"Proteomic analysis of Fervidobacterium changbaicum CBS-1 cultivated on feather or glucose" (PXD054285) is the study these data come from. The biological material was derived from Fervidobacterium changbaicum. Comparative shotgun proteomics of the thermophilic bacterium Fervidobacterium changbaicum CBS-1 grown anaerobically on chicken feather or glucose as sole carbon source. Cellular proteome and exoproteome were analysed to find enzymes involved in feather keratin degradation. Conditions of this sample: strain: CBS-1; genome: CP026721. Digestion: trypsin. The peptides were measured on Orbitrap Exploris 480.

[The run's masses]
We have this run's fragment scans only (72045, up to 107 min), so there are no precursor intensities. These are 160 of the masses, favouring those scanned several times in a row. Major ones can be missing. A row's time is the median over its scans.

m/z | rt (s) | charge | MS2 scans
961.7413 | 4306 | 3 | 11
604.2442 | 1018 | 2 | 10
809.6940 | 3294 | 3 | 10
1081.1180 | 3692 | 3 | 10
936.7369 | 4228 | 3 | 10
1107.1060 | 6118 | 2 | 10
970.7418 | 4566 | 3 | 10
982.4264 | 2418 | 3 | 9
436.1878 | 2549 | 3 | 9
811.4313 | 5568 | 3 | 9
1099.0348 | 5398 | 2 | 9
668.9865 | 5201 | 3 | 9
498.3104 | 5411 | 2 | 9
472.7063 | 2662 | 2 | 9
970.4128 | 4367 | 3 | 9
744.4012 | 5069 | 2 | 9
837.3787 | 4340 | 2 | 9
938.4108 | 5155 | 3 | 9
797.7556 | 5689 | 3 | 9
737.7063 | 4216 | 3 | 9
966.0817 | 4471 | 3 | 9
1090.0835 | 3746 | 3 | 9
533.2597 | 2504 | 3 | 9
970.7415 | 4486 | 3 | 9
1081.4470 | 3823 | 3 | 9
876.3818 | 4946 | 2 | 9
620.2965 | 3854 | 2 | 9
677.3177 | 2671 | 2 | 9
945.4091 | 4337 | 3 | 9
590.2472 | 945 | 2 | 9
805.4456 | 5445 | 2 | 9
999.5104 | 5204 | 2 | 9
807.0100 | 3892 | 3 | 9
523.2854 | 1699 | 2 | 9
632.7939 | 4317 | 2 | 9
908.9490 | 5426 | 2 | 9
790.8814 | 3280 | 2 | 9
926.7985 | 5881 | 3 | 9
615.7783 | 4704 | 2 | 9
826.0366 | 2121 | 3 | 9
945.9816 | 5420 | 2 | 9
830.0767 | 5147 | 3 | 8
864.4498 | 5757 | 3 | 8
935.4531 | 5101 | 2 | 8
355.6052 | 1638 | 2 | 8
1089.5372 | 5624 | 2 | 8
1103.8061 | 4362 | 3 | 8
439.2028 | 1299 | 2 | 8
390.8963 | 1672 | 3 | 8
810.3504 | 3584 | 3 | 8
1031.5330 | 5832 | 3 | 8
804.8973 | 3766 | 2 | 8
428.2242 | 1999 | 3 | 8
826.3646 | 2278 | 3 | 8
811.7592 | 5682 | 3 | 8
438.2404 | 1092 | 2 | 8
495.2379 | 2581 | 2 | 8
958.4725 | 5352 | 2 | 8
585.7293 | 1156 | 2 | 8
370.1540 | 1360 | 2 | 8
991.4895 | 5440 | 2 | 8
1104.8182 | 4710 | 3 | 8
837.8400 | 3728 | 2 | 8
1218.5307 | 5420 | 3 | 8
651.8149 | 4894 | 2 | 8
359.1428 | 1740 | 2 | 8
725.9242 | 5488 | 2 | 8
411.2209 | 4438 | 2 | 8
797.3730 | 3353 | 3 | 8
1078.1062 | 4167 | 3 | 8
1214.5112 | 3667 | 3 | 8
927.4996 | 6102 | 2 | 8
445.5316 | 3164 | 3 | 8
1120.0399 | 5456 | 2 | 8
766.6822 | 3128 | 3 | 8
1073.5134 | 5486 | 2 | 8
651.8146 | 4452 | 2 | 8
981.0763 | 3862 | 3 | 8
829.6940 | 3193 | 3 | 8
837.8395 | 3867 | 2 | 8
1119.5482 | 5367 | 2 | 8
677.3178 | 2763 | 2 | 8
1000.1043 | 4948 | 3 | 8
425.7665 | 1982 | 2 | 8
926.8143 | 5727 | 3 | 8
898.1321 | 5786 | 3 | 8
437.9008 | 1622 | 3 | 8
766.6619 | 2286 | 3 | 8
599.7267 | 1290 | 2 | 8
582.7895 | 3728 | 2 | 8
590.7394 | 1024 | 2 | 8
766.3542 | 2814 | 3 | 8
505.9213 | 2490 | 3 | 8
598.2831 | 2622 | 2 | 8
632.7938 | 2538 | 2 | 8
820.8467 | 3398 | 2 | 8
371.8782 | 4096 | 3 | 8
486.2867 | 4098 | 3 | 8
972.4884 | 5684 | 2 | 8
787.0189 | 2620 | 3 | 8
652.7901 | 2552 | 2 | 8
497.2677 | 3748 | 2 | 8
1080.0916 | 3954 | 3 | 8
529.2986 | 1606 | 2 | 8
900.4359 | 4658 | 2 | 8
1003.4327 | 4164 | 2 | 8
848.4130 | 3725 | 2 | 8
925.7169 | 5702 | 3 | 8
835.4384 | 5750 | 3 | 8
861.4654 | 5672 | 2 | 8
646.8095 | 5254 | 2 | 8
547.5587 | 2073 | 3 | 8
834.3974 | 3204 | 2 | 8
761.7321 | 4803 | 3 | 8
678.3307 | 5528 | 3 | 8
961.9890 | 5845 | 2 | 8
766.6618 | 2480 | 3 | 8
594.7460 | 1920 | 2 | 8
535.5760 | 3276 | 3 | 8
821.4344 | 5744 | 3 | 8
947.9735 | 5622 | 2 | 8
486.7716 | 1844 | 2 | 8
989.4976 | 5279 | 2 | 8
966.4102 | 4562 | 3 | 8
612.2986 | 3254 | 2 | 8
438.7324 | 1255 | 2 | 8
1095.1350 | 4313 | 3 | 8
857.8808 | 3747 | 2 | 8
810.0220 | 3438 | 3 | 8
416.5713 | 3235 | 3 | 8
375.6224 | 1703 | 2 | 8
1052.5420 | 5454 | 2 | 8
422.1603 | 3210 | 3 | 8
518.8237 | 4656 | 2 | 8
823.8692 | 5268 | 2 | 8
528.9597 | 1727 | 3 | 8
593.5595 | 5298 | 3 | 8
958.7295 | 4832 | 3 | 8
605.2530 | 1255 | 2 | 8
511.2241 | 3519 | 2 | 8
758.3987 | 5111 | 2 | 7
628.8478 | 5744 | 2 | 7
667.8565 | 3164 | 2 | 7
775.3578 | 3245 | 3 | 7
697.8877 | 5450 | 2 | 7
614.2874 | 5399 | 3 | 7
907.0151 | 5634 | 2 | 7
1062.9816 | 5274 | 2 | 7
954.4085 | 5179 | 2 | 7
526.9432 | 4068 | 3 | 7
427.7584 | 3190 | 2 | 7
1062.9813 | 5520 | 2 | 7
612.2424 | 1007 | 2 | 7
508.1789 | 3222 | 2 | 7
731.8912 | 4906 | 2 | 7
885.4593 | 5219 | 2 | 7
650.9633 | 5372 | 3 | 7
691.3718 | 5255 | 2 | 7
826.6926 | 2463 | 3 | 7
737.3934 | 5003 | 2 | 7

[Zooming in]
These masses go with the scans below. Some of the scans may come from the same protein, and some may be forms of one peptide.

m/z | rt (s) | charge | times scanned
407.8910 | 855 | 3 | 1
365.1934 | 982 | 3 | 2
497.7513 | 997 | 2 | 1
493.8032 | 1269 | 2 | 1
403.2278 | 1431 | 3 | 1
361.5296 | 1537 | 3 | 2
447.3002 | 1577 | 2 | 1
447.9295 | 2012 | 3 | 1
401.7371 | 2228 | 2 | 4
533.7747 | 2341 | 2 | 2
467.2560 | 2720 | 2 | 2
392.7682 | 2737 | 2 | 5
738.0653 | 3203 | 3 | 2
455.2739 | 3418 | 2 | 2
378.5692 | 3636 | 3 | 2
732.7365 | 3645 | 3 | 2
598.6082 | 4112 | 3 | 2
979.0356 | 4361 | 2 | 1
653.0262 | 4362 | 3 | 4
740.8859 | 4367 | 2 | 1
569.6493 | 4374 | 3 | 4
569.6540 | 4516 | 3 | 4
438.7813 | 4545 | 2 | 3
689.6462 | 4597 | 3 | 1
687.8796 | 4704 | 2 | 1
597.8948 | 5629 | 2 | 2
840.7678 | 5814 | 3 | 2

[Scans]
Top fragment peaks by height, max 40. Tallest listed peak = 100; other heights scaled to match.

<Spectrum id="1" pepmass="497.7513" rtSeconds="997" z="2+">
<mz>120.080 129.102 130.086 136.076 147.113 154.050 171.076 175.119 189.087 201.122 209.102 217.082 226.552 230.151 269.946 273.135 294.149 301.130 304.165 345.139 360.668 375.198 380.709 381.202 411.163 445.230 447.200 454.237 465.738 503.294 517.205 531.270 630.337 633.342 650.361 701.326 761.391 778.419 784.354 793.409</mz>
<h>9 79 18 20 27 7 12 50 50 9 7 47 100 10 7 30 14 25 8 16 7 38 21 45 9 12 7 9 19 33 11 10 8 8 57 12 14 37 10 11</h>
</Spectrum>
Peak assignments:
| m/z | ion |
|---|---|
| 175.119 | y1 |
| 304.165 | y2 |
| 375.198 | y3 |
| 503.294 | y4 |
| 650.361 | y5 |
| 778.419 | y6 |
| 454.237 | y7 2+ |
| 217.082 | b2 |
| 345.139 | b3 |
| 761.391 | y6-NH3 |
| 380.709 | y6-H2O 2+ |
| 381.202 | y6-NH3 2+ |
| 445.230 | y7-H2O 2+ |
| 189.087 | a2 |
| 120.080 | immonium F |
What it could be:
- SEQFKAER | 0.99
Source protein: M18 family aminopeptidase (CBS1_02125, A0ABX5QQN0)

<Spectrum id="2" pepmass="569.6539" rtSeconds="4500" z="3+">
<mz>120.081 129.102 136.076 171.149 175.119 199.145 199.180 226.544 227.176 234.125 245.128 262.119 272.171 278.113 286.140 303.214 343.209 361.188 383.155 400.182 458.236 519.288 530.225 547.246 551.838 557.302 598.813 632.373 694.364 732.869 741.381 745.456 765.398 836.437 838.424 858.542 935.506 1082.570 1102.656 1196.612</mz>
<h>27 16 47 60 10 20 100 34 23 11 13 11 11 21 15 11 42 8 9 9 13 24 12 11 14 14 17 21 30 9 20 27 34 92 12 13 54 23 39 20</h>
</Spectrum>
Peak assignments:
| m/z | ion |
|---|---|
| 175.119 | y1 |
| 272.171 | y2 |
| 343.209 | y3 |
| 458.236 | y4 |
| 557.302 | y5 |
| 694.364 | y6 |
| 765.398 | y7 |
| 836.437 | y8 |
| 935.506 | y9 |
| 1082.570 | y10 |
| 1196.612 | y11 |
| 598.813 | y11 2+ |
| 227.176 | b2 |
| 199.180 | a2 |
| 234.125 | internal-NF-CO |
| 262.119 | internal-NF |
| 286.140 | internal-VDA |
| 361.188 | internal-NFV |
| 120.081 | immonium F |
What it could be:
- ILNGINFVAAHVDAPR | 0.90
Source protein: M18 family aminopeptidase (CBS1_02125, A0ABX5QQN0)

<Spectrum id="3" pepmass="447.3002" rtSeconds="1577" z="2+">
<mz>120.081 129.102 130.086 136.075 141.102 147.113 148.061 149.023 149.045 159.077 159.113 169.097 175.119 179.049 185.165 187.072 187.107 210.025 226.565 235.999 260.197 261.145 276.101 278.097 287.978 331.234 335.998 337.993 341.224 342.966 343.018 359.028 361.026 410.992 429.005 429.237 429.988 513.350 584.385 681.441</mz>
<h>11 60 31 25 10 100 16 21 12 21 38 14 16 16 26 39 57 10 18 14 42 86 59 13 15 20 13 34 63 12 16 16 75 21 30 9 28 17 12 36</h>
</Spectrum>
Peak assignments:
| m/z | ion |
|---|---|
| 175.119 | y1 |
| 513.350 | y4 |
| 584.385 | y5 |
| 681.441 | y6 |
| 341.224 | y6 2+ |
| 185.165 | a2 |
What it could be:
- LVPALKPR | 0.75
Source protein: M18 family aminopeptidase (CBS1_02125, A0ABX5QQN0), if the peptide is right

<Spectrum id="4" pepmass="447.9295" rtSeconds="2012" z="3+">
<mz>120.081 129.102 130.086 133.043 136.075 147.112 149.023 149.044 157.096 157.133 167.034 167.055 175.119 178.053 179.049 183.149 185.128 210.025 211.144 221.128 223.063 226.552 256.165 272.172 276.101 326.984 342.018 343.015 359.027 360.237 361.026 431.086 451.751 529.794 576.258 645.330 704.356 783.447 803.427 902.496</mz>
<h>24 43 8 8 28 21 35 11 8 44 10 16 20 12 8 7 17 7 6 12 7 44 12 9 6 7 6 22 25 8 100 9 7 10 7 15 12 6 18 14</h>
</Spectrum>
Peak assignments:
| m/z | ion |
|---|---|
| 147.112 | y1 |
| 576.258 | y5 |
| 704.356 | y6 |
| 803.427 | y7 |
| 902.496 | y8 |
| 451.751 | y8 2+ |
| 529.794 | y10 2+ |
| 185.128 | b2 |
| 129.102 | y1-H2O |
| 130.086 | y1-NH3 |
| 157.133 | a2 |
| 256.165 | internal-VGV |
What it could be:
- ALVGVVVKENGEK | 0.99
Source protein: M18 family aminopeptidase (CBS1_02125, A0ABX5QQN0)

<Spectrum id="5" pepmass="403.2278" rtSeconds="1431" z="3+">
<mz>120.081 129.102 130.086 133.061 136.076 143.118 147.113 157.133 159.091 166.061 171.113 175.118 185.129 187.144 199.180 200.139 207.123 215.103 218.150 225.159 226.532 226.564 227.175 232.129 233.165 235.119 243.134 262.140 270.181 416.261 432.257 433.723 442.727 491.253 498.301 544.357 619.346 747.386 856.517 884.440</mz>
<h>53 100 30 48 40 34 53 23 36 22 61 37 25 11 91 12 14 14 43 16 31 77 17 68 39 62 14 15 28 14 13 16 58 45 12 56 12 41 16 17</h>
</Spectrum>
Peak assignments:
| m/z | ion |
|---|---|
| 147.113 | y1 |
| 262.140 | y2 |
| 747.386 | y6 |
| 884.440 | y7 |
| 442.727 | y7 2+ |
| 491.253 | y8 2+ |
| 227.175 | b2 |
| 129.102 | y1-H2O |
| 130.086 | y1-NH3 |
| 433.723 | y7-H2O 2+ |
| 199.180 | a2 |
What it could be:
- LLPHLDKEDK | 0.99
Source protein: M18 family aminopeptidase (CBS1_02125, A0ABX5QQN0)

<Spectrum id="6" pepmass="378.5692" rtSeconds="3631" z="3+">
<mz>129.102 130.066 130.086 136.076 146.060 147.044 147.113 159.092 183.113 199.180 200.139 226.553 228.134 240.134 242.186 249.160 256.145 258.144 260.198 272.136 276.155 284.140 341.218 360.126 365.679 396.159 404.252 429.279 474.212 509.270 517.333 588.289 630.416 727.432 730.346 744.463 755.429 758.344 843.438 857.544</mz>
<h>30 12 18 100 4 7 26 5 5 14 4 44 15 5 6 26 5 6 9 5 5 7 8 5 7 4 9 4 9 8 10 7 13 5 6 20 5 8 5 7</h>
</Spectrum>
Peak assignments:
| m/z | ion |
|---|---|
| 147.113 | y1 |
| 276.155 | y2 |
| 404.252 | y3 |
| 517.333 | y4 |
| 630.416 | y5 |
| 744.463 | y6 |
| 857.544 | y7 |
| 429.279 | y7 2+ |
| 129.102 | y1-H2O |
| 130.086 | y1-NH3 |
| 258.144 | y2-H2O |
| 130.066 | y2-NH3 2+ |
| 727.432 | y6-NH3 |
| 249.160 | a2 |
| 200.139 | internal-LN-CO |
| 228.134 | internal-LN |
| 242.186 | internal-LK |
| 341.218 | internal-ILN |
| 136.076 | immonium Y |
What it could be:
- YILNLLKEK | 0.99
Source protein: M18 family aminopeptidase (CBS1_02125, A0ABX5QQN0)

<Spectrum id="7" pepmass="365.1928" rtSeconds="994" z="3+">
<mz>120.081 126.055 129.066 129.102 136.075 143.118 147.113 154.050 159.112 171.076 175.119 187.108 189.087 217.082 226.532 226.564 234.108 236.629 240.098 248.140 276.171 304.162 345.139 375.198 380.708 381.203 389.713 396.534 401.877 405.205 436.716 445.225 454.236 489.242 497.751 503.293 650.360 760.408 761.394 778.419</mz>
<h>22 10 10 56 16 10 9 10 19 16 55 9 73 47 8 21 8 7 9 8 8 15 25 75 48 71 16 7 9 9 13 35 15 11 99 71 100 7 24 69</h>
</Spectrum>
Compared with scan 1, the neutral mass is about 99.07 Da heavier. Recurring here: that scan's y1, y2, y3, y4, y5, y6 and y7 2+.
Peak assignments:
| m/z | ion |
|---|---|
| 175.119 | y1 |
| 304.162 | y2 |
| 375.198 | y3 |
| 503.293 | y4 |
| 650.360 | y5 |
| 778.419 | y6 |
| 389.713 | y6 2+ |
| 454.236 | y7 2+ |
| 497.751 | y8 2+ |
| 187.108 | b2 |
| 760.408 | y6-H2O |
| 761.394 | y6-NH3 |
| 380.708 | y6-H2O 2+ |
| 381.203 | y6-NH3 2+ |
| 445.225 | y7-H2O 2+ |
| 489.242 | y8-NH3 2+ |
| 159.112 | a2 |
| 189.087 | internal-SE-CO |
| 217.082 | internal-SE |
| 276.171 | internal-FK |
| 345.139 | internal-SEQ |
| 120.081 | immonium F |
What it could be:
- VSEQFKAER | 0.99
Source protein: M18 family aminopeptidase (CBS1_02125, A0ABX5QQN0)

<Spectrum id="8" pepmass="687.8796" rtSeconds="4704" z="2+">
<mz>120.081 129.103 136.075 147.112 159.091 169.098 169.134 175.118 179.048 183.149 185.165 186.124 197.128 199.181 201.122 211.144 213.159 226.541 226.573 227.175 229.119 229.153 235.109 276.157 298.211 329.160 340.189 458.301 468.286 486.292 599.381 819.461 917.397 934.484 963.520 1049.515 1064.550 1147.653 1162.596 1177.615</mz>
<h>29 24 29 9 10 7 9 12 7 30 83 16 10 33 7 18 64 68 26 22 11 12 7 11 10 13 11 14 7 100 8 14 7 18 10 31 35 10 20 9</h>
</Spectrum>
Peak assignments:
| m/z | ion |
|---|---|
| 147.112 | y1 |
| 276.157 | y2 |
| 486.292 | y4 |
| 599.381 | y5 |
| 819.461 | y7 |
| 934.484 | y8 |
| 1049.515 | y9 |
| 1162.596 | y10 |
| 213.159 | b2 |
| 129.103 | y1-H2O |
| 468.286 | y4-H2O |
| 185.165 | a2 |
| 183.149 | internal-IP-CO |
| 199.181 | internal-LL-CO |
| 201.122 | internal-LD-CO |
| 211.144 | internal-IP |
| 227.175 | internal-LL |
| 229.119 | internal-LD |
| 340.189 | internal-PLE |
| 136.075 | immonium Y |
What it could be:
- VLLDN[Deamidated]GYIPLEK | 0.99
Source protein: M18 family aminopeptidase (CBS1_02125, A0ABX5QQN0)

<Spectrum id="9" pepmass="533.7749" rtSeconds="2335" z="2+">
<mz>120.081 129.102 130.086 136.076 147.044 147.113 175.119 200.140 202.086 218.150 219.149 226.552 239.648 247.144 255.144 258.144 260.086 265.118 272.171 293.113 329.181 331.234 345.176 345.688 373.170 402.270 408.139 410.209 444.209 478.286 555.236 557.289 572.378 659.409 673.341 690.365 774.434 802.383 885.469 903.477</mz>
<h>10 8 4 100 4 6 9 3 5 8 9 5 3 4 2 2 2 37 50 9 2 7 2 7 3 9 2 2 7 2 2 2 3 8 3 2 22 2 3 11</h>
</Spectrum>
Peak assignments:
| m/z | ion |
|---|---|
| 147.113 | y1 |
| 218.150 | y2 |
| 331.234 | y3 |
| 402.270 | y4 |
| 572.378 | y6 |
| 659.409 | y7 |
| 774.434 | y8 |
| 903.477 | y9 |
| 293.113 | b2 |
| 408.139 | b3 |
| 129.102 | y1-H2O |
| 130.086 | y1-NH3 |
| 200.140 | y2-H2O |
| 885.469 | y9-H2O |
| 265.118 | a2 |
| 258.144 | internal-SGI |
| 260.086 | internal-DSG |
| 329.181 | internal-SGIA |
| 373.170 | internal-DSGI |
| 136.076 | immonium Y |
What it could be:
- YEDSGIALAK | 0.99
Source protein: M18 family aminopeptidase (CBS1_02125, A0ABX5QQN0)

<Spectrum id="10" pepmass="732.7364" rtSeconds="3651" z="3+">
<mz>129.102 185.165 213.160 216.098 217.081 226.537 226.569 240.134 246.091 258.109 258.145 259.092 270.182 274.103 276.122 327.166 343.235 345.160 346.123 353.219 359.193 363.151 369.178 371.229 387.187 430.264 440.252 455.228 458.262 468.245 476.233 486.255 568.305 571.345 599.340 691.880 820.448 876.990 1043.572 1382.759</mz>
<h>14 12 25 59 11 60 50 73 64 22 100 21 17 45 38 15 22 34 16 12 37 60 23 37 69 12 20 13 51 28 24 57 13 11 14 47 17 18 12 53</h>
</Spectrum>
Peak assignments:
| m/z | ion |
|---|---|
| 1043.572 | y9 |
| 1382.759 | y12 |
| 691.880 | y12 2+ |
| 820.448 | y15 2+ |
| 876.990 | y16 2+ |
| 246.091 | b2 |
| 345.160 | b3 |
| 129.102 | y1-H2O |
What it could be:
- MNVVLGSIPLEGEEKEPVKK | 0.90
Source protein: M18 family aminopeptidase (CBS1_02125, A0ABX5QQN0)

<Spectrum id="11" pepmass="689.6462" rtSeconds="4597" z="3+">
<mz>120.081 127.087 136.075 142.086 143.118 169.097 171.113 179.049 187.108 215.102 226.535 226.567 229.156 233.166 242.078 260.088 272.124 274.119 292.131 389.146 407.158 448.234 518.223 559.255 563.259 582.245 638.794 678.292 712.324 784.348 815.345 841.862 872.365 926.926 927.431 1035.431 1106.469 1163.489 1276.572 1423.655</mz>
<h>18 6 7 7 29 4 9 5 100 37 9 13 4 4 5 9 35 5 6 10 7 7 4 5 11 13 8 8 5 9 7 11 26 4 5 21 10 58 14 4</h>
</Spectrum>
Peak assignments:
| m/z | ion |
|---|---|
| 179.049 | y1 |
| 292.131 | y2 |
| 448.234 | y3 |
| 563.259 | y4 |
| 678.292 | y5 |
| 815.345 | y6 |
| 872.365 | y7 |
| 1035.431 | y8 |
| 518.223 | y8 2+ |
| 1106.469 | y9 |
| 1163.489 | y10 |
| 582.245 | y10 2+ |
| 1276.572 | y11 |
| 638.794 | y11 2+ |
| 1423.655 | y12 |
| 712.324 | y12 2+ |
| 784.348 | y14 2+ |
| 841.862 | y15 2+ |
| 926.926 | y17 2+ |
| 215.102 | b2 |
| 272.124 | b3 |
| 274.119 | y2-H2O |
| 187.108 | a2 |
| 143.118 | internal-GI-CO |
| 171.113 | internal-GI |
| 242.078 | internal-DGS-H2O |
| 260.088 | internal-DGS |
| 407.158 | internal-DGSF |
| 120.081 | immonium F |
| 136.075 | immonium Y |
| 927.431 | y17 2+ isotope |
What it could be:
- DVGIDGSFIGAYGHDDRIC[Carbamidomethyl] | 0.99
Source protein: M18 family aminopeptidase (CBS1_02125, A0ABX5QQN0)

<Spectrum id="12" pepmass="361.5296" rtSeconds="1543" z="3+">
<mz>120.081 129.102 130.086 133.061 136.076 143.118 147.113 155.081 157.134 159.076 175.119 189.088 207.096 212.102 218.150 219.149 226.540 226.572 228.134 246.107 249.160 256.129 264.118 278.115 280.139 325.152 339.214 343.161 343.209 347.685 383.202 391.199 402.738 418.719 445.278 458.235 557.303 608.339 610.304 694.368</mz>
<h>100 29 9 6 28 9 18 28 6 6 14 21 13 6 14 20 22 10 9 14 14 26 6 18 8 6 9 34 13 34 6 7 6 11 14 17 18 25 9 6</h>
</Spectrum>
Relative to scan 2, the neutral mass is about 624.37 Da lighter. The peaks in common include scan 2's y1, y3, y4, y5 and y6.
Peak assignments:
| m/z | ion |
|---|---|
| 175.119 | y1 |
| 343.209 | y3 |
| 458.235 | y4 |
| 557.303 | y5 |
| 694.368 | y6 |
| 347.685 | y6 2+ |
| 383.202 | y7 2+ |
| 418.719 | y8 2+ |
| 219.149 | a2 |
| 280.139 | internal-AAH |
| 120.081 | immonium F |
What it could be:
- FVAAHVDAPR | 0.99
Source protein: M18 family aminopeptidase (CBS1_02125, A0ABX5QQN0)

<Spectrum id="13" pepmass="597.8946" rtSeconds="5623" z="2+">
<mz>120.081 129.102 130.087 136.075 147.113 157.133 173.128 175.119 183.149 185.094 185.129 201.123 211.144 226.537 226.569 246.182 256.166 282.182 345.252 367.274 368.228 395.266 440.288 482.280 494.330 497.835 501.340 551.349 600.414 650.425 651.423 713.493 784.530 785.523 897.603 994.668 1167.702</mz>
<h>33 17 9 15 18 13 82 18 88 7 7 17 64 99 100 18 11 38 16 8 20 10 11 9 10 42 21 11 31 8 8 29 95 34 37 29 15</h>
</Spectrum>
Peak assignments:
| m/z | ion |
|---|---|
| 147.113 | y1 |
| 246.182 | y2 |
| 345.252 | y3 |
| 501.340 | y5 |
| 600.414 | y6 |
| 713.493 | y7 |
| 784.530 | y8 |
| 897.603 | y9 |
| 994.668 | y10 |
| 497.835 | y10 2+ |
| 201.123 | b2 |
| 129.102 | y1-H2O |
| 130.087 | y1-NH3 |
| 173.128 | a2 |
| 157.133 | internal-LA-CO |
| 183.149 | internal-LP-CO |
| 185.129 | internal-LA |
| 211.144 | internal-LP |
| 256.166 | internal-VGV |
| 282.182 | internal-PLA |
| 395.266 | internal-LPLA |
What it could be:
- SLPLALVGVVVK | 0.99
Source protein: M18 family aminopeptidase (CBS1_02125, A0ABX5QQN0)

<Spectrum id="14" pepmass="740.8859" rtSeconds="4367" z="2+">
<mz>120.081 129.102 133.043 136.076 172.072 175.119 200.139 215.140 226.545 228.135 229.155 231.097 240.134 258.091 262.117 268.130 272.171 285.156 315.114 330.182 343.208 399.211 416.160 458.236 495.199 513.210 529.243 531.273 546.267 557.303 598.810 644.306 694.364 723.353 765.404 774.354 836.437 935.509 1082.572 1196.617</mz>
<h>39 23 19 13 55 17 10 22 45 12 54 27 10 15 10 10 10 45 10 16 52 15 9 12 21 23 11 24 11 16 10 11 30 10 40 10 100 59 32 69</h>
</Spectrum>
Against scan 2, this peptide measures about 226.18 Da lighter. Shared peaks include scan 2's y5, y6, y7, y8, y9, y10, y11 and y11 2+.
Peak assignments:
| m/z | ion |
|---|---|
| 175.119 | y1 |
| 272.171 | y2 |
| 343.208 | y3 |
| 458.236 | y4 |
| 557.303 | y5 |
| 694.364 | y6 |
| 765.404 | y7 |
| 836.437 | y8 |
| 935.509 | y9 |
| 1082.572 | y10 |
| 1196.617 | y11 |
| 598.810 | y11 2+ |
| 172.072 | b2 |
| 285.156 | b3 |
| 546.267 | b5 |
| 268.130 | b3-NH3 |
| 529.243 | b5-NH3 |
| 200.139 | internal-IN-CO |
| 228.135 | internal-IN |
| 262.117 | internal-NF |
| 120.081 | immonium F |
What it could be:
- NGINFVAAHVDAPR | 0.99
Source protein: M18 family aminopeptidase (CBS1_02125, A0ABX5QQN0)

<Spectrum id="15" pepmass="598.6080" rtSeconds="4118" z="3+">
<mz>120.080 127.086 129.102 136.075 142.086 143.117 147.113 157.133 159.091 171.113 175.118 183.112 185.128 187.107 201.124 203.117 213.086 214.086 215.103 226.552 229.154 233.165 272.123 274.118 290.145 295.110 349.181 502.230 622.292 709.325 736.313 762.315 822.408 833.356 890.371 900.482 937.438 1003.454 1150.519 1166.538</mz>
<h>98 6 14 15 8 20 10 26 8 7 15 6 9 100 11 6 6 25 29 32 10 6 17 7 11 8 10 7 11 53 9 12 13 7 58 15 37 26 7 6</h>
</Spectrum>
Against scan 11, this peptide measures about 273.11 Da lighter. Recurring here: that scan's b2 and b3. Shifted by that mass: scan 11's y3 to 175.118 (y1 here), y4 to 290.145 (y2 here), y8 to 762.315 (y6 here), y9 to 833.356 (y7 here), y10 to 890.371 (y8 here).
Peak assignments:
| m/z | ion |
|---|---|
| 175.118 | y1 |
| 290.145 | y2 |
| 762.315 | y6 |
| 833.356 | y7 |
| 890.371 | y8 |
| 1003.454 | y9 |
| 502.230 | y9 2+ |
| 1150.519 | y10 |
| 215.103 | b2 |
| 272.123 | b3 |
| 187.107 | a2 |
| 143.117 | internal-GI-CO |
| 171.113 | internal-GI |
| 120.080 | immonium F |
| 136.075 | immonium Y |
What it could be:
- DVGIDGSFIGAYGHDDR | 0.99
Source protein: M18 family aminopeptidase (CBS1_02125, A0ABX5QQN0)

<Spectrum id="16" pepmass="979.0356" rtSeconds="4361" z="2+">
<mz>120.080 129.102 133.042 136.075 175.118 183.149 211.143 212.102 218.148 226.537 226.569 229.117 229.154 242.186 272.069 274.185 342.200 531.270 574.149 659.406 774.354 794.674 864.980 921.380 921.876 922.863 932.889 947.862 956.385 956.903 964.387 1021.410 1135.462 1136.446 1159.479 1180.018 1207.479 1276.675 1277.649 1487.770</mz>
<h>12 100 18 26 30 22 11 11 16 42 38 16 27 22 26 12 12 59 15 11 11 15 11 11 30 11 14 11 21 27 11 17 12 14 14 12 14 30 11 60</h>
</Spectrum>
Peak assignments:
| m/z | ion |
|---|---|
| 218.148 | y2 |
| 659.406 | y7 |
| 1276.675 | y12 |
| 1487.770 | y14 |
| 864.980 | y16 2+ |
| 229.117 | b2 |
| 342.200 | b3 |
| 129.102 | y1-H2O |
| 136.075 | immonium Y |
What it could be:
- IDLKPNPLYEDSGIALAK | 0.90
Source protein: M18 family aminopeptidase (CBS1_02125, A0ABX5QQN0)

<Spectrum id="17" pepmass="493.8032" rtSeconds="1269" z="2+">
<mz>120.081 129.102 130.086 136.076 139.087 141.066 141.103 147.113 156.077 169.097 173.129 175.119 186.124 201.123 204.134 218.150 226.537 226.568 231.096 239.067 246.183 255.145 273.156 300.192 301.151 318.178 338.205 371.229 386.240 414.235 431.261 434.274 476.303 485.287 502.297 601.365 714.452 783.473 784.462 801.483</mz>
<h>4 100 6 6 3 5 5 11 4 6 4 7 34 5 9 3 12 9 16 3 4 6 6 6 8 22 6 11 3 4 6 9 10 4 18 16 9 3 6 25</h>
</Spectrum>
Peak assignments:
| m/z | ion |
|---|---|
| 147.113 | y1 |
| 204.134 | y2 |
| 318.178 | y3 |
| 431.261 | y4 |
| 502.297 | y5 |
| 601.365 | y6 |
| 714.452 | y7 |
| 801.483 | y8 |
| 186.124 | b2 |
| 273.156 | b3 |
| 386.240 | b4 |
| 783.473 | b8 |
| 129.102 | y1-H2O |
| 130.086 | y1-NH3 |
| 301.151 | y3-NH3 |
| 414.235 | y4-NH3 |
| 784.462 | y8-NH3 |
| 169.097 | b2-NH3 |
| 255.145 | b3-H2O |
| 485.287 | precursor-NH3 2+ |
| 173.129 | internal-SL-CO |
| 201.123 | internal-SL |
| 300.192 | internal-SLV |
| 371.229 | internal-SLVA |
What it could be:
- GKSLVAINGK | 0.99
Source protein: M18 family aminopeptidase (CBS1_02125, A0ABX5QQN0)

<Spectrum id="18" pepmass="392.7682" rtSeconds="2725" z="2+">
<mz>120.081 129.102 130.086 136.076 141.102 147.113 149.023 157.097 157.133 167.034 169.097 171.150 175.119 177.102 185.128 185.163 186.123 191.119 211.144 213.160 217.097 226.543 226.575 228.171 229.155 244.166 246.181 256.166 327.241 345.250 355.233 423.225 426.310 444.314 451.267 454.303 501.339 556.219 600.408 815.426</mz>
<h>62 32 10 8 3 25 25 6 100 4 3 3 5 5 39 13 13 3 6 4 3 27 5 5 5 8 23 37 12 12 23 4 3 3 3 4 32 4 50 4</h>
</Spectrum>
Against scan 13, the neutral mass is about 410.25 Da lighter. The peaks in common include that scan's y1, y2, y3, y5 and y6.
Peak assignments:
| m/z | ion |
|---|---|
| 147.113 | y1 |
| 246.181 | y2 |
| 345.250 | y3 |
| 444.314 | y4 |
| 501.339 | y5 |
| 600.408 | y6 |
| 185.128 | b2 |
| 129.102 | y1-H2O |
| 130.086 | y1-NH3 |
| 228.171 | y2-H2O |
| 229.155 | y2-NH3 |
| 327.241 | y3-H2O |
| 426.310 | y4-H2O |
| 157.133 | a2 |
| 157.097 | internal-VG |
| 185.163 | internal-LV-CO |
| 213.160 | internal-LV |
| 256.166 | internal-VGV |
| 355.233 | internal-VGVV |
What it could be:
- ALVGVVVK | 0.99
Source protein: M18 family aminopeptidase (CBS1_02125, A0ABX5QQN0)

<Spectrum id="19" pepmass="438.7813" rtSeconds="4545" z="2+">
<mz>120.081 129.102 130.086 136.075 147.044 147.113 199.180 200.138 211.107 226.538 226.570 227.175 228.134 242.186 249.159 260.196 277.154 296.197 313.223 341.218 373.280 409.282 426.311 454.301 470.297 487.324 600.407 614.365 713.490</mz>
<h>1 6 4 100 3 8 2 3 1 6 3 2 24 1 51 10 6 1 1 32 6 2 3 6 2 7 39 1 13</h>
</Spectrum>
Compared with scan 6, this peptide measures about 257.14 Da lighter. Recurring here: that scan's y1. Shifted by that mass: scan 6's y4 to 260.196 (y2 here), y5 to 373.280 (y3 here), y6 to 487.324 (y4 here), y7 to 600.407 (y5 here).
Peak assignments:
| m/z | ion |
|---|---|
| 147.113 | y1 |
| 260.196 | y2 |
| 373.280 | y3 |
| 487.324 | y4 |
| 600.407 | y5 |
| 713.490 | y6 |
| 277.154 | b2 |
| 129.102 | y1-H2O |
| 130.086 | y1-NH3 |
| 242.186 | y2-H2O |
| 470.297 | y4-NH3 |
| 249.159 | a2 |
| 199.180 | internal-IL-CO |
| 200.138 | internal-LN-CO |
| 227.175 | internal-IL |
| 228.134 | internal-LN |
| 341.218 | internal-ILN |
| 454.301 | internal-ILNL |
| 136.075 | immonium Y |
What it could be:
- YILNLLK | 0.90
- YILNIIK | 0.10
Mass alone cannot separate the I and L versions.
Source protein: M18 family aminopeptidase (CBS1_02125, A0ABX5QQN0)

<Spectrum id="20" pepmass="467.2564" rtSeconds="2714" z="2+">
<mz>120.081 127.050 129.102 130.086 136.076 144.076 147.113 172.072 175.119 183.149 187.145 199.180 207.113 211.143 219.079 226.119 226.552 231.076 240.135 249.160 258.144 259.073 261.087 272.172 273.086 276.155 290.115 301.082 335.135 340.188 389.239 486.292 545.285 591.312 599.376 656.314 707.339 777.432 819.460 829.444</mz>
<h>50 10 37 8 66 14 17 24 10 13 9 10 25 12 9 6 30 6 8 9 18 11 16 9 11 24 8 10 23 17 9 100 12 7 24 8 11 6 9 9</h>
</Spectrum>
Relative to scan 8, the neutral mass is about 441.25 Da lighter. The peaks in common include that scan's y1, y2, y4, y5 and y7.
Peak assignments:
| m/z | ion |
|---|---|
| 147.113 | y1 |
| 276.155 | y2 |
| 389.239 | y3 |
| 486.292 | y4 |
| 599.376 | y5 |
| 819.460 | y7 |
| 172.072 | b2 |
| 335.135 | b3 |
| 129.102 | y1-H2O |
| 130.086 | y1-NH3 |
| 258.144 | y2-H2O |
| 144.076 | a2 |
| 183.149 | internal-IP-CO |
| 211.143 | internal-IP |
| 340.188 | internal-PLE |
| 136.076 | immonium Y |
What it could be:
- NGYIPLEK | 0.99
Source protein: M18 family aminopeptidase (CBS1_02125, A0ABX5QQN0)

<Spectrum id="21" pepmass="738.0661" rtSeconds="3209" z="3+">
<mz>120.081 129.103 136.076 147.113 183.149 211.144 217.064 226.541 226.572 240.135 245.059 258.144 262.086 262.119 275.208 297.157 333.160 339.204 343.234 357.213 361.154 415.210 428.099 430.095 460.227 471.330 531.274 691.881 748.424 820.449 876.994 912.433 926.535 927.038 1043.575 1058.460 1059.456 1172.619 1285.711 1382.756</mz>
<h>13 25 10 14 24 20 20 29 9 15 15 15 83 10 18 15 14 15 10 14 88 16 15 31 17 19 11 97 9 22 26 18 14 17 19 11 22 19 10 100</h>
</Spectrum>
Relative to scan 10, this peptide measures about 15.99 Da heavier. The peaks in common include that scan's y9, y12, y12 2+, y15 2+ and y16 2+. Shifted by that mass: that scan's b2 to 262.086, b3 to 361.154.
Peak assignments:
| m/z | ion |
|---|---|
| 147.113 | y1 |
| 275.208 | y2 |
| 471.330 | y4 |
| 1043.575 | y9 |
| 1172.619 | y10 |
| 1285.711 | y11 |
| 1382.756 | y12 |
| 691.881 | y12 2+ |
| 748.424 | y13 2+ |
| 820.449 | y15 2+ |
| 876.994 | y16 2+ |
| 926.535 | y17 2+ |
| 262.086 | b2 |
| 361.154 | b3 |
| 460.227 | b4 |
| 129.103 | y1-H2O |
| 245.059 | b2-NH3 |
| 297.157 | b3-CH4SO |
| 333.160 | a3 |
| 183.149 | internal-IP-CO |
| 211.144 | internal-IP |
| 240.135 | internal-EK-H2O |
| 258.144 | internal-EK |
| 357.213 | internal-VLGS |
| 927.038 | y17 2+ isotope |
What it could be:
- M[Oxidation]NVVLGSIPLEGEEKEPVKK | 0.99
Source protein: M18 family aminopeptidase (CBS1_02125, A0ABX5QQN0)

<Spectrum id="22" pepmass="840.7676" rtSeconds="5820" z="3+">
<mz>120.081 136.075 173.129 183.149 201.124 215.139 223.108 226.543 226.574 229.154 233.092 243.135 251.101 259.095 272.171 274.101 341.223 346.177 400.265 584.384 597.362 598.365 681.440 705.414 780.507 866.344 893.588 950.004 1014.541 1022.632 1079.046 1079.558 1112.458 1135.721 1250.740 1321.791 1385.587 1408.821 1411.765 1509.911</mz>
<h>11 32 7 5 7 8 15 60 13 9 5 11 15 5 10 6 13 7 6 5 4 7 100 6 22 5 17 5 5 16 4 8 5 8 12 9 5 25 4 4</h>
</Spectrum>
Peak assignments:
| m/z | ion |
|---|---|
| 272.171 | y2 |
| 400.265 | y3 |
| 584.384 | y5 |
| 681.440 | y6 |
| 341.223 | y6 2+ |
| 780.507 | y7 |
| 893.588 | y8 |
| 1022.632 | y9 |
| 1135.721 | y10 |
| 1250.740 | y11 |
| 1321.791 | y12 |
| 1408.821 | y13 |
| 950.004 | y17 2+ |
| 1014.541 | y18 2+ |
| 1079.046 | y19 2+ |
| 251.101 | b2 |
| 866.344 | b7 |
| 1112.458 | b9 |
| 1385.587 | b12 |
| 233.092 | b2-H2O |
| 346.177 | b3-H2O |
| 223.108 | a2 |
| 173.129 | internal-SI-CO |
| 201.124 | internal-SI |
| 215.139 | internal-IE-CO |
| 243.135 | internal-IE |
| 274.101 | internal-SAD |
| 120.081 | immonium F |
| 136.075 | immonium Y |
What it could be:
- YSIEEEDFVSADLELVPALKPR | 0.99
Source protein: M18 family aminopeptidase (CBS1_02125, A0ABX5QQN0)

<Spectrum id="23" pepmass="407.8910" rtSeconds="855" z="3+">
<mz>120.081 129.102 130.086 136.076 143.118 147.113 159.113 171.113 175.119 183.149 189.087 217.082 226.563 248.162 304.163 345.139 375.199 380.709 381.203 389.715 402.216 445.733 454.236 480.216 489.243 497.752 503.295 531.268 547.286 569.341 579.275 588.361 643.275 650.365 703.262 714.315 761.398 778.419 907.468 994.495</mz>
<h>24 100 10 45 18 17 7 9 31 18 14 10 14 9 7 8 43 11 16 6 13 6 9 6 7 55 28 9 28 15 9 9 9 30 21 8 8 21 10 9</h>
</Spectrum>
Relative to scan 7, this peptide measures about 128.09 Da heavier. The peaks in common include that scan's y2, y3, y4, y5, y6, y6 2+, y7 2+ and y8 2+.
Peak assignments:
| m/z | ion |
|---|---|
| 175.119 | y1 |
| 304.163 | y2 |
| 375.199 | y3 |
| 503.295 | y4 |
| 650.365 | y5 |
| 778.419 | y6 |
| 389.715 | y6 2+ |
| 907.468 | y7 |
| 454.236 | y7 2+ |
| 994.495 | y8 |
| 497.752 | y8 2+ |
| 547.286 | y9 2+ |
| 761.398 | y6-NH3 |
| 380.709 | y6-H2O 2+ |
| 381.203 | y6-NH3 2+ |
| 489.243 | y8-NH3 2+ |
| 402.216 | precursor-NH3 3+ |
| 189.087 | internal-SE-CO |
| 217.082 | internal-SE |
| 345.139 | internal-SEQ |
| 120.081 | immonium F |
What it could be:
- KVSEQFKAER | 0.99
Source protein: M18 family aminopeptidase (CBS1_02125, A0ABX5QQN0)

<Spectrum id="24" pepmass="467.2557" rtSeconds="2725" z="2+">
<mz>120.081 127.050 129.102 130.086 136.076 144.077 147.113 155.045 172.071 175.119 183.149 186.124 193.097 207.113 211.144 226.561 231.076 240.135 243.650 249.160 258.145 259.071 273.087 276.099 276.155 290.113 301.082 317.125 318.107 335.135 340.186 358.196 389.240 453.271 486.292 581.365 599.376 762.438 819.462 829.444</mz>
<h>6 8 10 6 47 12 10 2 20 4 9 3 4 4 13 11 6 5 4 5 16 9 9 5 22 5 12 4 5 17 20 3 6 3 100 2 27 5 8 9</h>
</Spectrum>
Same precursor as scan 20 and at about the same time. Recurring here: that scan's b2, b3, y1, y2, y3, y4, y5 and y7.
Peak assignments:
| m/z | ion |
|---|---|
| 147.113 | y1 |
| 276.155 | y2 |
| 389.240 | y3 |
| 486.292 | y4 |
| 243.650 | y4 2+ |
| 599.376 | y5 |
| 762.438 | y6 |
| 819.462 | y7 |
| 172.071 | b2 |
| 335.135 | b3 |
| 129.102 | y1-H2O |
| 130.086 | y1-NH3 |
| 258.145 | y2-H2O |
| 581.365 | y5-H2O |
| 155.045 | b2-NH3 |
| 317.125 | b3-H2O |
| 318.107 | b3-NH3 |
| 144.077 | a2 |
| 183.149 | internal-IP-CO |
| 211.144 | internal-IP |
| 340.186 | internal-PLE |
| 453.271 | internal-IPLE |
| 136.076 | immonium Y |
What it could be:
- NGYIPLEK | 0.99
Source protein: M18 family aminopeptidase (CBS1_02125, A0ABX5QQN0)

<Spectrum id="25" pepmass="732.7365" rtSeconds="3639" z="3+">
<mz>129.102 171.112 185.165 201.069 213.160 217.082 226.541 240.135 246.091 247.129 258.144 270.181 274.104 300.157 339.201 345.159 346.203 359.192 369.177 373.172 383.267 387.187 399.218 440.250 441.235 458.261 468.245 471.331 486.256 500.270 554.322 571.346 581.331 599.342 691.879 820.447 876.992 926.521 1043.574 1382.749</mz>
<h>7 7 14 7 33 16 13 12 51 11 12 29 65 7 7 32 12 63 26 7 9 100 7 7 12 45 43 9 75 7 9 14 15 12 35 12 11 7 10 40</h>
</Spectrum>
The same precursor as scan 10 and at about the same time. The peaks in common include that scan's b2, b3, y9, y12, y12 2+, y15 2+ and y16 2+.
Peak assignments:
| m/z | ion |
|---|---|
| 471.331 | y4 |
| 1043.574 | y9 |
| 1382.749 | y12 |
| 691.879 | y12 2+ |
| 820.447 | y15 2+ |
| 876.992 | y16 2+ |
| 926.521 | y17 2+ |
| 246.091 | b2 |
| 345.159 | b3 |
| 129.102 | y1-H2O |
| 240.135 | internal-LGS-H2O |
| 258.144 | internal-LGS |
| 270.181 | internal-VLG |
| 300.157 | internal-LEG |
| 369.177 | internal-EEK-H2O |
| 387.187 | internal-EEK |
What it could be:
- MNVVLGSIPLEGEEKEPVKK | 0.90
Source protein: M18 family aminopeptidase (CBS1_02125, A0ABX5QQN0)

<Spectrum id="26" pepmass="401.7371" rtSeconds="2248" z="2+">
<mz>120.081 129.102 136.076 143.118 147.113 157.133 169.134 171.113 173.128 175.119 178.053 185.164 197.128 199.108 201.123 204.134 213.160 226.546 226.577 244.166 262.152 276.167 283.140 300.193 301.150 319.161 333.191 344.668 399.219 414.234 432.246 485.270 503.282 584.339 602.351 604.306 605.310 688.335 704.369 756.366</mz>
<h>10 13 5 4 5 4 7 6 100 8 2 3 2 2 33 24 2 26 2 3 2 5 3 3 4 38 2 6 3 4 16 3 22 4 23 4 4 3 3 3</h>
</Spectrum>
Peak assignments:
| m/z | ion |
|---|---|
| 147.113 | y1 |
| 204.134 | y2 |
| 319.161 | y3 |
| 432.246 | y4 |
| 503.282 | y5 |
| 602.351 | y6 |
| 201.123 | b2 |
| 300.193 | b3 |
| 129.102 | y1-H2O |
| 301.150 | y3-H2O |
| 414.234 | y4-H2O |
| 173.128 | a2 |
| 143.118 | internal-VA-CO |
| 171.113 | internal-VA |
| 185.164 | internal-LV-CO |
| 213.160 | internal-LV |
What it could be:
- SLVAIN[Deamidated]GK | 0.99
Source protein: M18 family aminopeptidase (CBS1_02125, A0ABX5QQN0)

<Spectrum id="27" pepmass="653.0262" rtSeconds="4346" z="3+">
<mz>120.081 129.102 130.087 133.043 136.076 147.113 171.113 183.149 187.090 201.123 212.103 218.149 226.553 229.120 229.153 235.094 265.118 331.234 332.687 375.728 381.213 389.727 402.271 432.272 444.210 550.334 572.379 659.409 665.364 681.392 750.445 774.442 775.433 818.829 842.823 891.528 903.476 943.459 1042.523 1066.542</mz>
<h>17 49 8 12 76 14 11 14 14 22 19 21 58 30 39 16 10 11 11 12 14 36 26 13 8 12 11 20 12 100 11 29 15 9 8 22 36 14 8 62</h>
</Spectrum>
Same neutral mass as scan 16, in a different charge state and at about the same time. Recurring here: that scan's b2, y2 and y7.
Peak assignments:
| m/z | ion |
|---|---|
| 147.113 | y1 |
| 218.149 | y2 |
| 331.234 | y3 |
| 402.271 | y4 |
| 572.379 | y6 |
| 659.409 | y7 |
| 774.442 | y8 |
| 903.476 | y9 |
| 1066.542 | y10 |
| 229.120 | b2 |
| 681.392 | b6 |
| 389.727 | b7 2+ |
| 891.528 | b8 |
| 129.102 | y1-H2O |
| 130.087 | y1-NH3 |
| 332.687 | b6-NH3 2+ |
| 381.213 | b7-NH3 2+ |
| 201.123 | a2 |
| 171.113 | internal-GI |
| 212.103 | internal-PN |
| 136.076 | immonium Y |
What it could be:
- IDLKPNPLYEDSGIALAK | 0.99
Source protein: M18 family aminopeptidase (CBS1_02125, A0ABX5QQN0)

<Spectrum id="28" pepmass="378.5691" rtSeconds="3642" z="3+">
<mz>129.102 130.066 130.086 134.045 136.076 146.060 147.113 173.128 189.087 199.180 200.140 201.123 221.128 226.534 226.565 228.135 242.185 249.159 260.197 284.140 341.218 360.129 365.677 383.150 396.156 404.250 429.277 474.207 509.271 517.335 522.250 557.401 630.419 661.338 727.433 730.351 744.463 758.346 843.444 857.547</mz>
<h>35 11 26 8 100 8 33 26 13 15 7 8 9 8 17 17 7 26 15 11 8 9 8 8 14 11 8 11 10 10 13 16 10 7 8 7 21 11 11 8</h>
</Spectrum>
The same precursor as scan 6 and at about the same time. Recurring here: that scan's y1, y3, y4, y5, y6, y7 and y7 2+.
Peak assignments:
| m/z | ion |
|---|---|
| 147.113 | y1 |
| 404.250 | y3 |
| 517.335 | y4 |
| 630.419 | y5 |
| 744.463 | y6 |
| 857.547 | y7 |
| 429.277 | y7 2+ |
| 129.102 | y1-H2O |
| 130.086 | y1-NH3 |
| 727.433 | y6-NH3 |
| 249.159 | a2 |
| 200.140 | internal-LN-CO |
| 228.135 | internal-LN |
| 242.185 | internal-LK |
| 341.218 | internal-ILN |
| 136.076 | immonium Y |
What it could be:
- YILNLLKEK | 0.99
Source protein: M18 family aminopeptidase (CBS1_02125, A0ABX5QQN0)

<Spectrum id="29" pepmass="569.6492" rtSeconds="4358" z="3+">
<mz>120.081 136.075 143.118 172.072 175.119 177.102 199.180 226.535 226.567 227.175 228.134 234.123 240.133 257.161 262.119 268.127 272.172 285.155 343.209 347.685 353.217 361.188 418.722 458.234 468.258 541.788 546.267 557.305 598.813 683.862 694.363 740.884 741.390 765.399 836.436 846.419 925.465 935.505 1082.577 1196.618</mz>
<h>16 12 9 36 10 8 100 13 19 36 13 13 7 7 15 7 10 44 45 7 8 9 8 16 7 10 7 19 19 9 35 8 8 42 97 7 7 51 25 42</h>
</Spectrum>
Same precursor as scan 2, but 2 min earlier. Shared peaks include that scan's y5, y6, y7, y8, y9, y10, y11 and y11 2+.
Peak assignments:
| m/z | ion |
|---|---|
| 175.119 | y1 |
| 272.172 | y2 |
| 343.209 | y3 |
| 458.234 | y4 |
| 557.305 | y5 |
| 694.363 | y6 |
| 347.685 | y6 2+ |
| 765.399 | y7 |
| 836.436 | y8 |
| 418.722 | y8 2+ |
| 935.505 | y9 |
| 468.258 | y9 2+ |
| 1082.577 | y10 |
| 541.788 | y10 2+ |
| 1196.618 | y11 |
| 598.813 | y11 2+ |
| 683.862 | y13 2+ |
| 740.884 | y14 2+ |
| 227.175 | b2 |
| 199.180 | a2 |
| 172.072 | internal-NG |
| 228.134 | internal-LN |
| 234.123 | internal-NF-CO |
| 262.119 | internal-NF |
| 285.155 | internal-LNG |
| 361.188 | internal-NFV |
| 120.081 | immonium F |
| 741.390 | y14 2+ isotope |
What it could be:
- ILNGINFVAAHVDAPR | 0.99
Source protein: M18 family aminopeptidase (CBS1_02125, A0ABX5QQN0)

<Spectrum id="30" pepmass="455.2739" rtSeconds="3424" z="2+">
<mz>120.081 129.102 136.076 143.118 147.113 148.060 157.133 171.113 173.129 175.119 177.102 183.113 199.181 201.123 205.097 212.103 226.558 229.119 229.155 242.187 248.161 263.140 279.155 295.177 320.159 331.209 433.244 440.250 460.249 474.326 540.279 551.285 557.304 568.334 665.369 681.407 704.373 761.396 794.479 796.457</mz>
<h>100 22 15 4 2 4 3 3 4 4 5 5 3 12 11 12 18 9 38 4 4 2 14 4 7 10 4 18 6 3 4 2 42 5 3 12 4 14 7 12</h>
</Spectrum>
Against scan 16, this peptide measures about 1047.52 Da lighter. The peaks in common include that scan's b2. Shifted by that mass: scan 16's y12 to 229.155 (y2 here), y14 to 440.250 (y4 here).
Peak assignments:
| m/z | ion |
|---|---|
| 229.155 | y2 |
| 440.250 | y4 |
| 796.457 | y7 |
| 229.119 | b2 |
| 201.123 | a2 |
What it could be:
- IDLKPNPL | 0.98
Source protein: M18 family aminopeptidase (CBS1_02125, A0ABX5QQN0)

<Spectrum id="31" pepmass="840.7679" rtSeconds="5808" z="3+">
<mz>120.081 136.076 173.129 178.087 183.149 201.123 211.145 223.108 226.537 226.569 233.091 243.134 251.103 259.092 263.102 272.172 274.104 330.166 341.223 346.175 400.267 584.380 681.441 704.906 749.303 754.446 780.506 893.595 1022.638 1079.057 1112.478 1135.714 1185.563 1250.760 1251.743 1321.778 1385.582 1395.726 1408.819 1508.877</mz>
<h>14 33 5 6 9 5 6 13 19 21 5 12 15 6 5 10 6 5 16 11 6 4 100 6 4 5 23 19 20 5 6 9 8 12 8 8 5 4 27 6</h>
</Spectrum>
The same precursor as scan 22 and at about the same time. Recurring here: scan 22's y7, y8, y9, y10, y11, y12, y13 and y19 2+.
Peak assignments:
| m/z | ion |
|---|---|
| 272.172 | y2 |
| 400.267 | y3 |
| 584.380 | y5 |
| 681.441 | y6 |
| 341.223 | y6 2+ |
| 780.506 | y7 |
| 893.595 | y8 |
| 1022.638 | y9 |
| 1135.714 | y10 |
| 1250.760 | y11 |
| 1321.778 | y12 |
| 1408.819 | y13 |
| 704.906 | y13 2+ |
| 754.446 | y14 2+ |
| 1079.057 | y19 2+ |
| 251.103 | b2 |
| 1112.478 | b9 |
| 1385.582 | b12 |
| 233.091 | b2-H2O |
| 346.175 | b3-H2O |
| 223.108 | a2 |
| 173.129 | internal-SI-CO |
| 201.123 | internal-SI |
| 243.134 | internal-IE |
| 259.092 | internal-EE |
| 263.102 | internal-DF |
| 274.104 | internal-SAD |
| 330.166 | internal-SIE |
| 120.081 | immonium F |
| 136.076 | immonium Y |
What it could be:
- YSIEEEDFVSADLELVPALKPR | 0.99
Source protein: M18 family aminopeptidase (CBS1_02125, A0ABX5QQN0)

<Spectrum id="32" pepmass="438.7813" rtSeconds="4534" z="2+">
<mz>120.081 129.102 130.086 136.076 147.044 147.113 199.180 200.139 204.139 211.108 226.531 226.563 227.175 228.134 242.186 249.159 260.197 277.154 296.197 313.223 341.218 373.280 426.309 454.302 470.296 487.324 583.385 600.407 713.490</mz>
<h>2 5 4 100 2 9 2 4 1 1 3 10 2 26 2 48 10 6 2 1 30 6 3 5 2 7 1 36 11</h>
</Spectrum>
Same precursor as scan 19 and at about the same time. The peaks in common include scan 19's b2, y1, y2, y3, y4, y5 and y6.
Peak assignments:
| m/z | ion |
|---|---|
| 147.113 | y1 |
| 260.197 | y2 |
| 373.280 | y3 |
| 487.324 | y4 |
| 600.407 | y5 |
| 713.490 | y6 |
| 277.154 | b2 |
| 129.102 | y1-H2O |
| 130.086 | y1-NH3 |
| 242.186 | y2-H2O |
| 470.296 | y4-NH3 |
| 583.385 | y5-NH3 |
| 249.159 | a2 |
| 199.180 | internal-IL-CO |
| 200.139 | internal-LN-CO |
| 227.175 | internal-IL |
| 228.134 | internal-LN |
| 341.218 | internal-ILN |
| 454.302 | internal-ILNL |
| 136.076 | immonium Y |
What it could be:
- YILNLLK | 0.90
- YILNIIK | 0.10
Mass alone cannot separate the I and L versions.
Source protein: M18 family aminopeptidase (CBS1_02125, A0ABX5QQN0)

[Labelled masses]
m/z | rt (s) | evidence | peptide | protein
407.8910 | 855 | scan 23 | KVSEQFKAER | M18 family aminopeptidase (A0ABX5QQN0)
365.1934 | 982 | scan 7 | VSEQFKAER | M18 family aminopeptidase (A0ABX5QQN0)
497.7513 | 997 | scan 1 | SEQFKAER | M18 family aminopeptidase (A0ABX5QQN0)
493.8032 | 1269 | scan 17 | GKSLVAINGK | M18 family aminopeptidase (A0ABX5QQN0)
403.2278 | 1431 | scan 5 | LLPHLDKEDK | M18 family aminopeptidase (A0ABX5QQN0)
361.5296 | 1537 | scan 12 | FVAAHVDAPR | M18 family aminopeptidase (A0ABX5QQN0)
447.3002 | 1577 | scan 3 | LVPALKPR (uncertain) | M18 family aminopeptidase (A0ABX5QQN0), if the peptide is right
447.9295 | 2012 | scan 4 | ALVGVVVKENGEK | M18 family aminopeptidase (A0ABX5QQN0)
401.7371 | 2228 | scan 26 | SLVAIN[Deamidated]GK | M18 family aminopeptidase (A0ABX5QQN0)
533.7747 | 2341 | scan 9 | YEDSGIALAK | M18 family aminopeptidase (A0ABX5QQN0)
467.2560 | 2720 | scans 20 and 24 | NGYIPLEK | M18 family aminopeptidase (A0ABX5QQN0)
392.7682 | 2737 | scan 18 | ALVGVVVK | M18 family aminopeptidase (A0ABX5QQN0)
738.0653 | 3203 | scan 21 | M[Oxidation]NVVLGSIPLEGEEKEPVKK | M18 family aminopeptidase (A0ABX5QQN0)
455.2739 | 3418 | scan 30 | IDLKPNPL | M18 family aminopeptidase (A0ABX5QQN0)
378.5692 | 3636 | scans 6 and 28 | YILNLLKEK | M18 family aminopeptidase (A0ABX5QQN0)
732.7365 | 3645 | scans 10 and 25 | MNVVLGSIPLEGEEKEPVKK | M18 family aminopeptidase (A0ABX5QQN0)
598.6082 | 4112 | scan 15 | DVGIDGSFIGAYGHDDR | M18 family aminopeptidase (A0ABX5QQN0)
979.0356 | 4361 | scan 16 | IDLKPNPLYEDSGIALAK | M18 family aminopeptidase (A0ABX5QQN0)
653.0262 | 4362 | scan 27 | IDLKPNPLYEDSGIALAK | M18 family aminopeptidase (A0ABX5QQN0)
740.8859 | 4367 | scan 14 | NGINFVAAHVDAPR | M18 family aminopeptidase (A0ABX5QQN0)
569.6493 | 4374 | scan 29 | ILNGINFVAAHVDAPR | M18 family aminopeptidase (A0ABX5QQN0)
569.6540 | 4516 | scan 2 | ILNGINFVAAHVDAPR | M18 family aminopeptidase (A0ABX5QQN0)
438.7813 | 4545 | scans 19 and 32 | YILNLLK | M18 family aminopeptidase (A0ABX5QQN0)
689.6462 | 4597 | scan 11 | DVGIDGSFIGAYGHDDRIC[Carbamidomethyl] | M18 family aminopeptidase (A0ABX5QQN0)
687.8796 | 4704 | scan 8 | VLLDN[Deamidated]GYIPLEK | M18 family aminopeptidase (A0ABX5QQN0)
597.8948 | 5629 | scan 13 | SLPLALVGVVVK | M18 family aminopeptidase (A0ABX5QQN0)
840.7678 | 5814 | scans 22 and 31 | YSIEEEDFVSADLELVPALKPR | M18 family aminopeptidase (A0ABX5QQN0)

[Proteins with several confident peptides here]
- Scans 1, 2, 4, 5, 6, 7, 8, 9, 10, 11, 12, 13, 14, 15, 16, 17, 18, 19, 20, 21, 22, 23, 24, 25, 26, 27, 28, 29, 30, 31 and 32: 23 peptides of M18 family aminopeptidase (CBS1_02125, A0ABX5QQN0). These scans cover residues 43-54, 68-111, 125-141 and 160-249 of its 447 residues. Scan 3 may belong here too.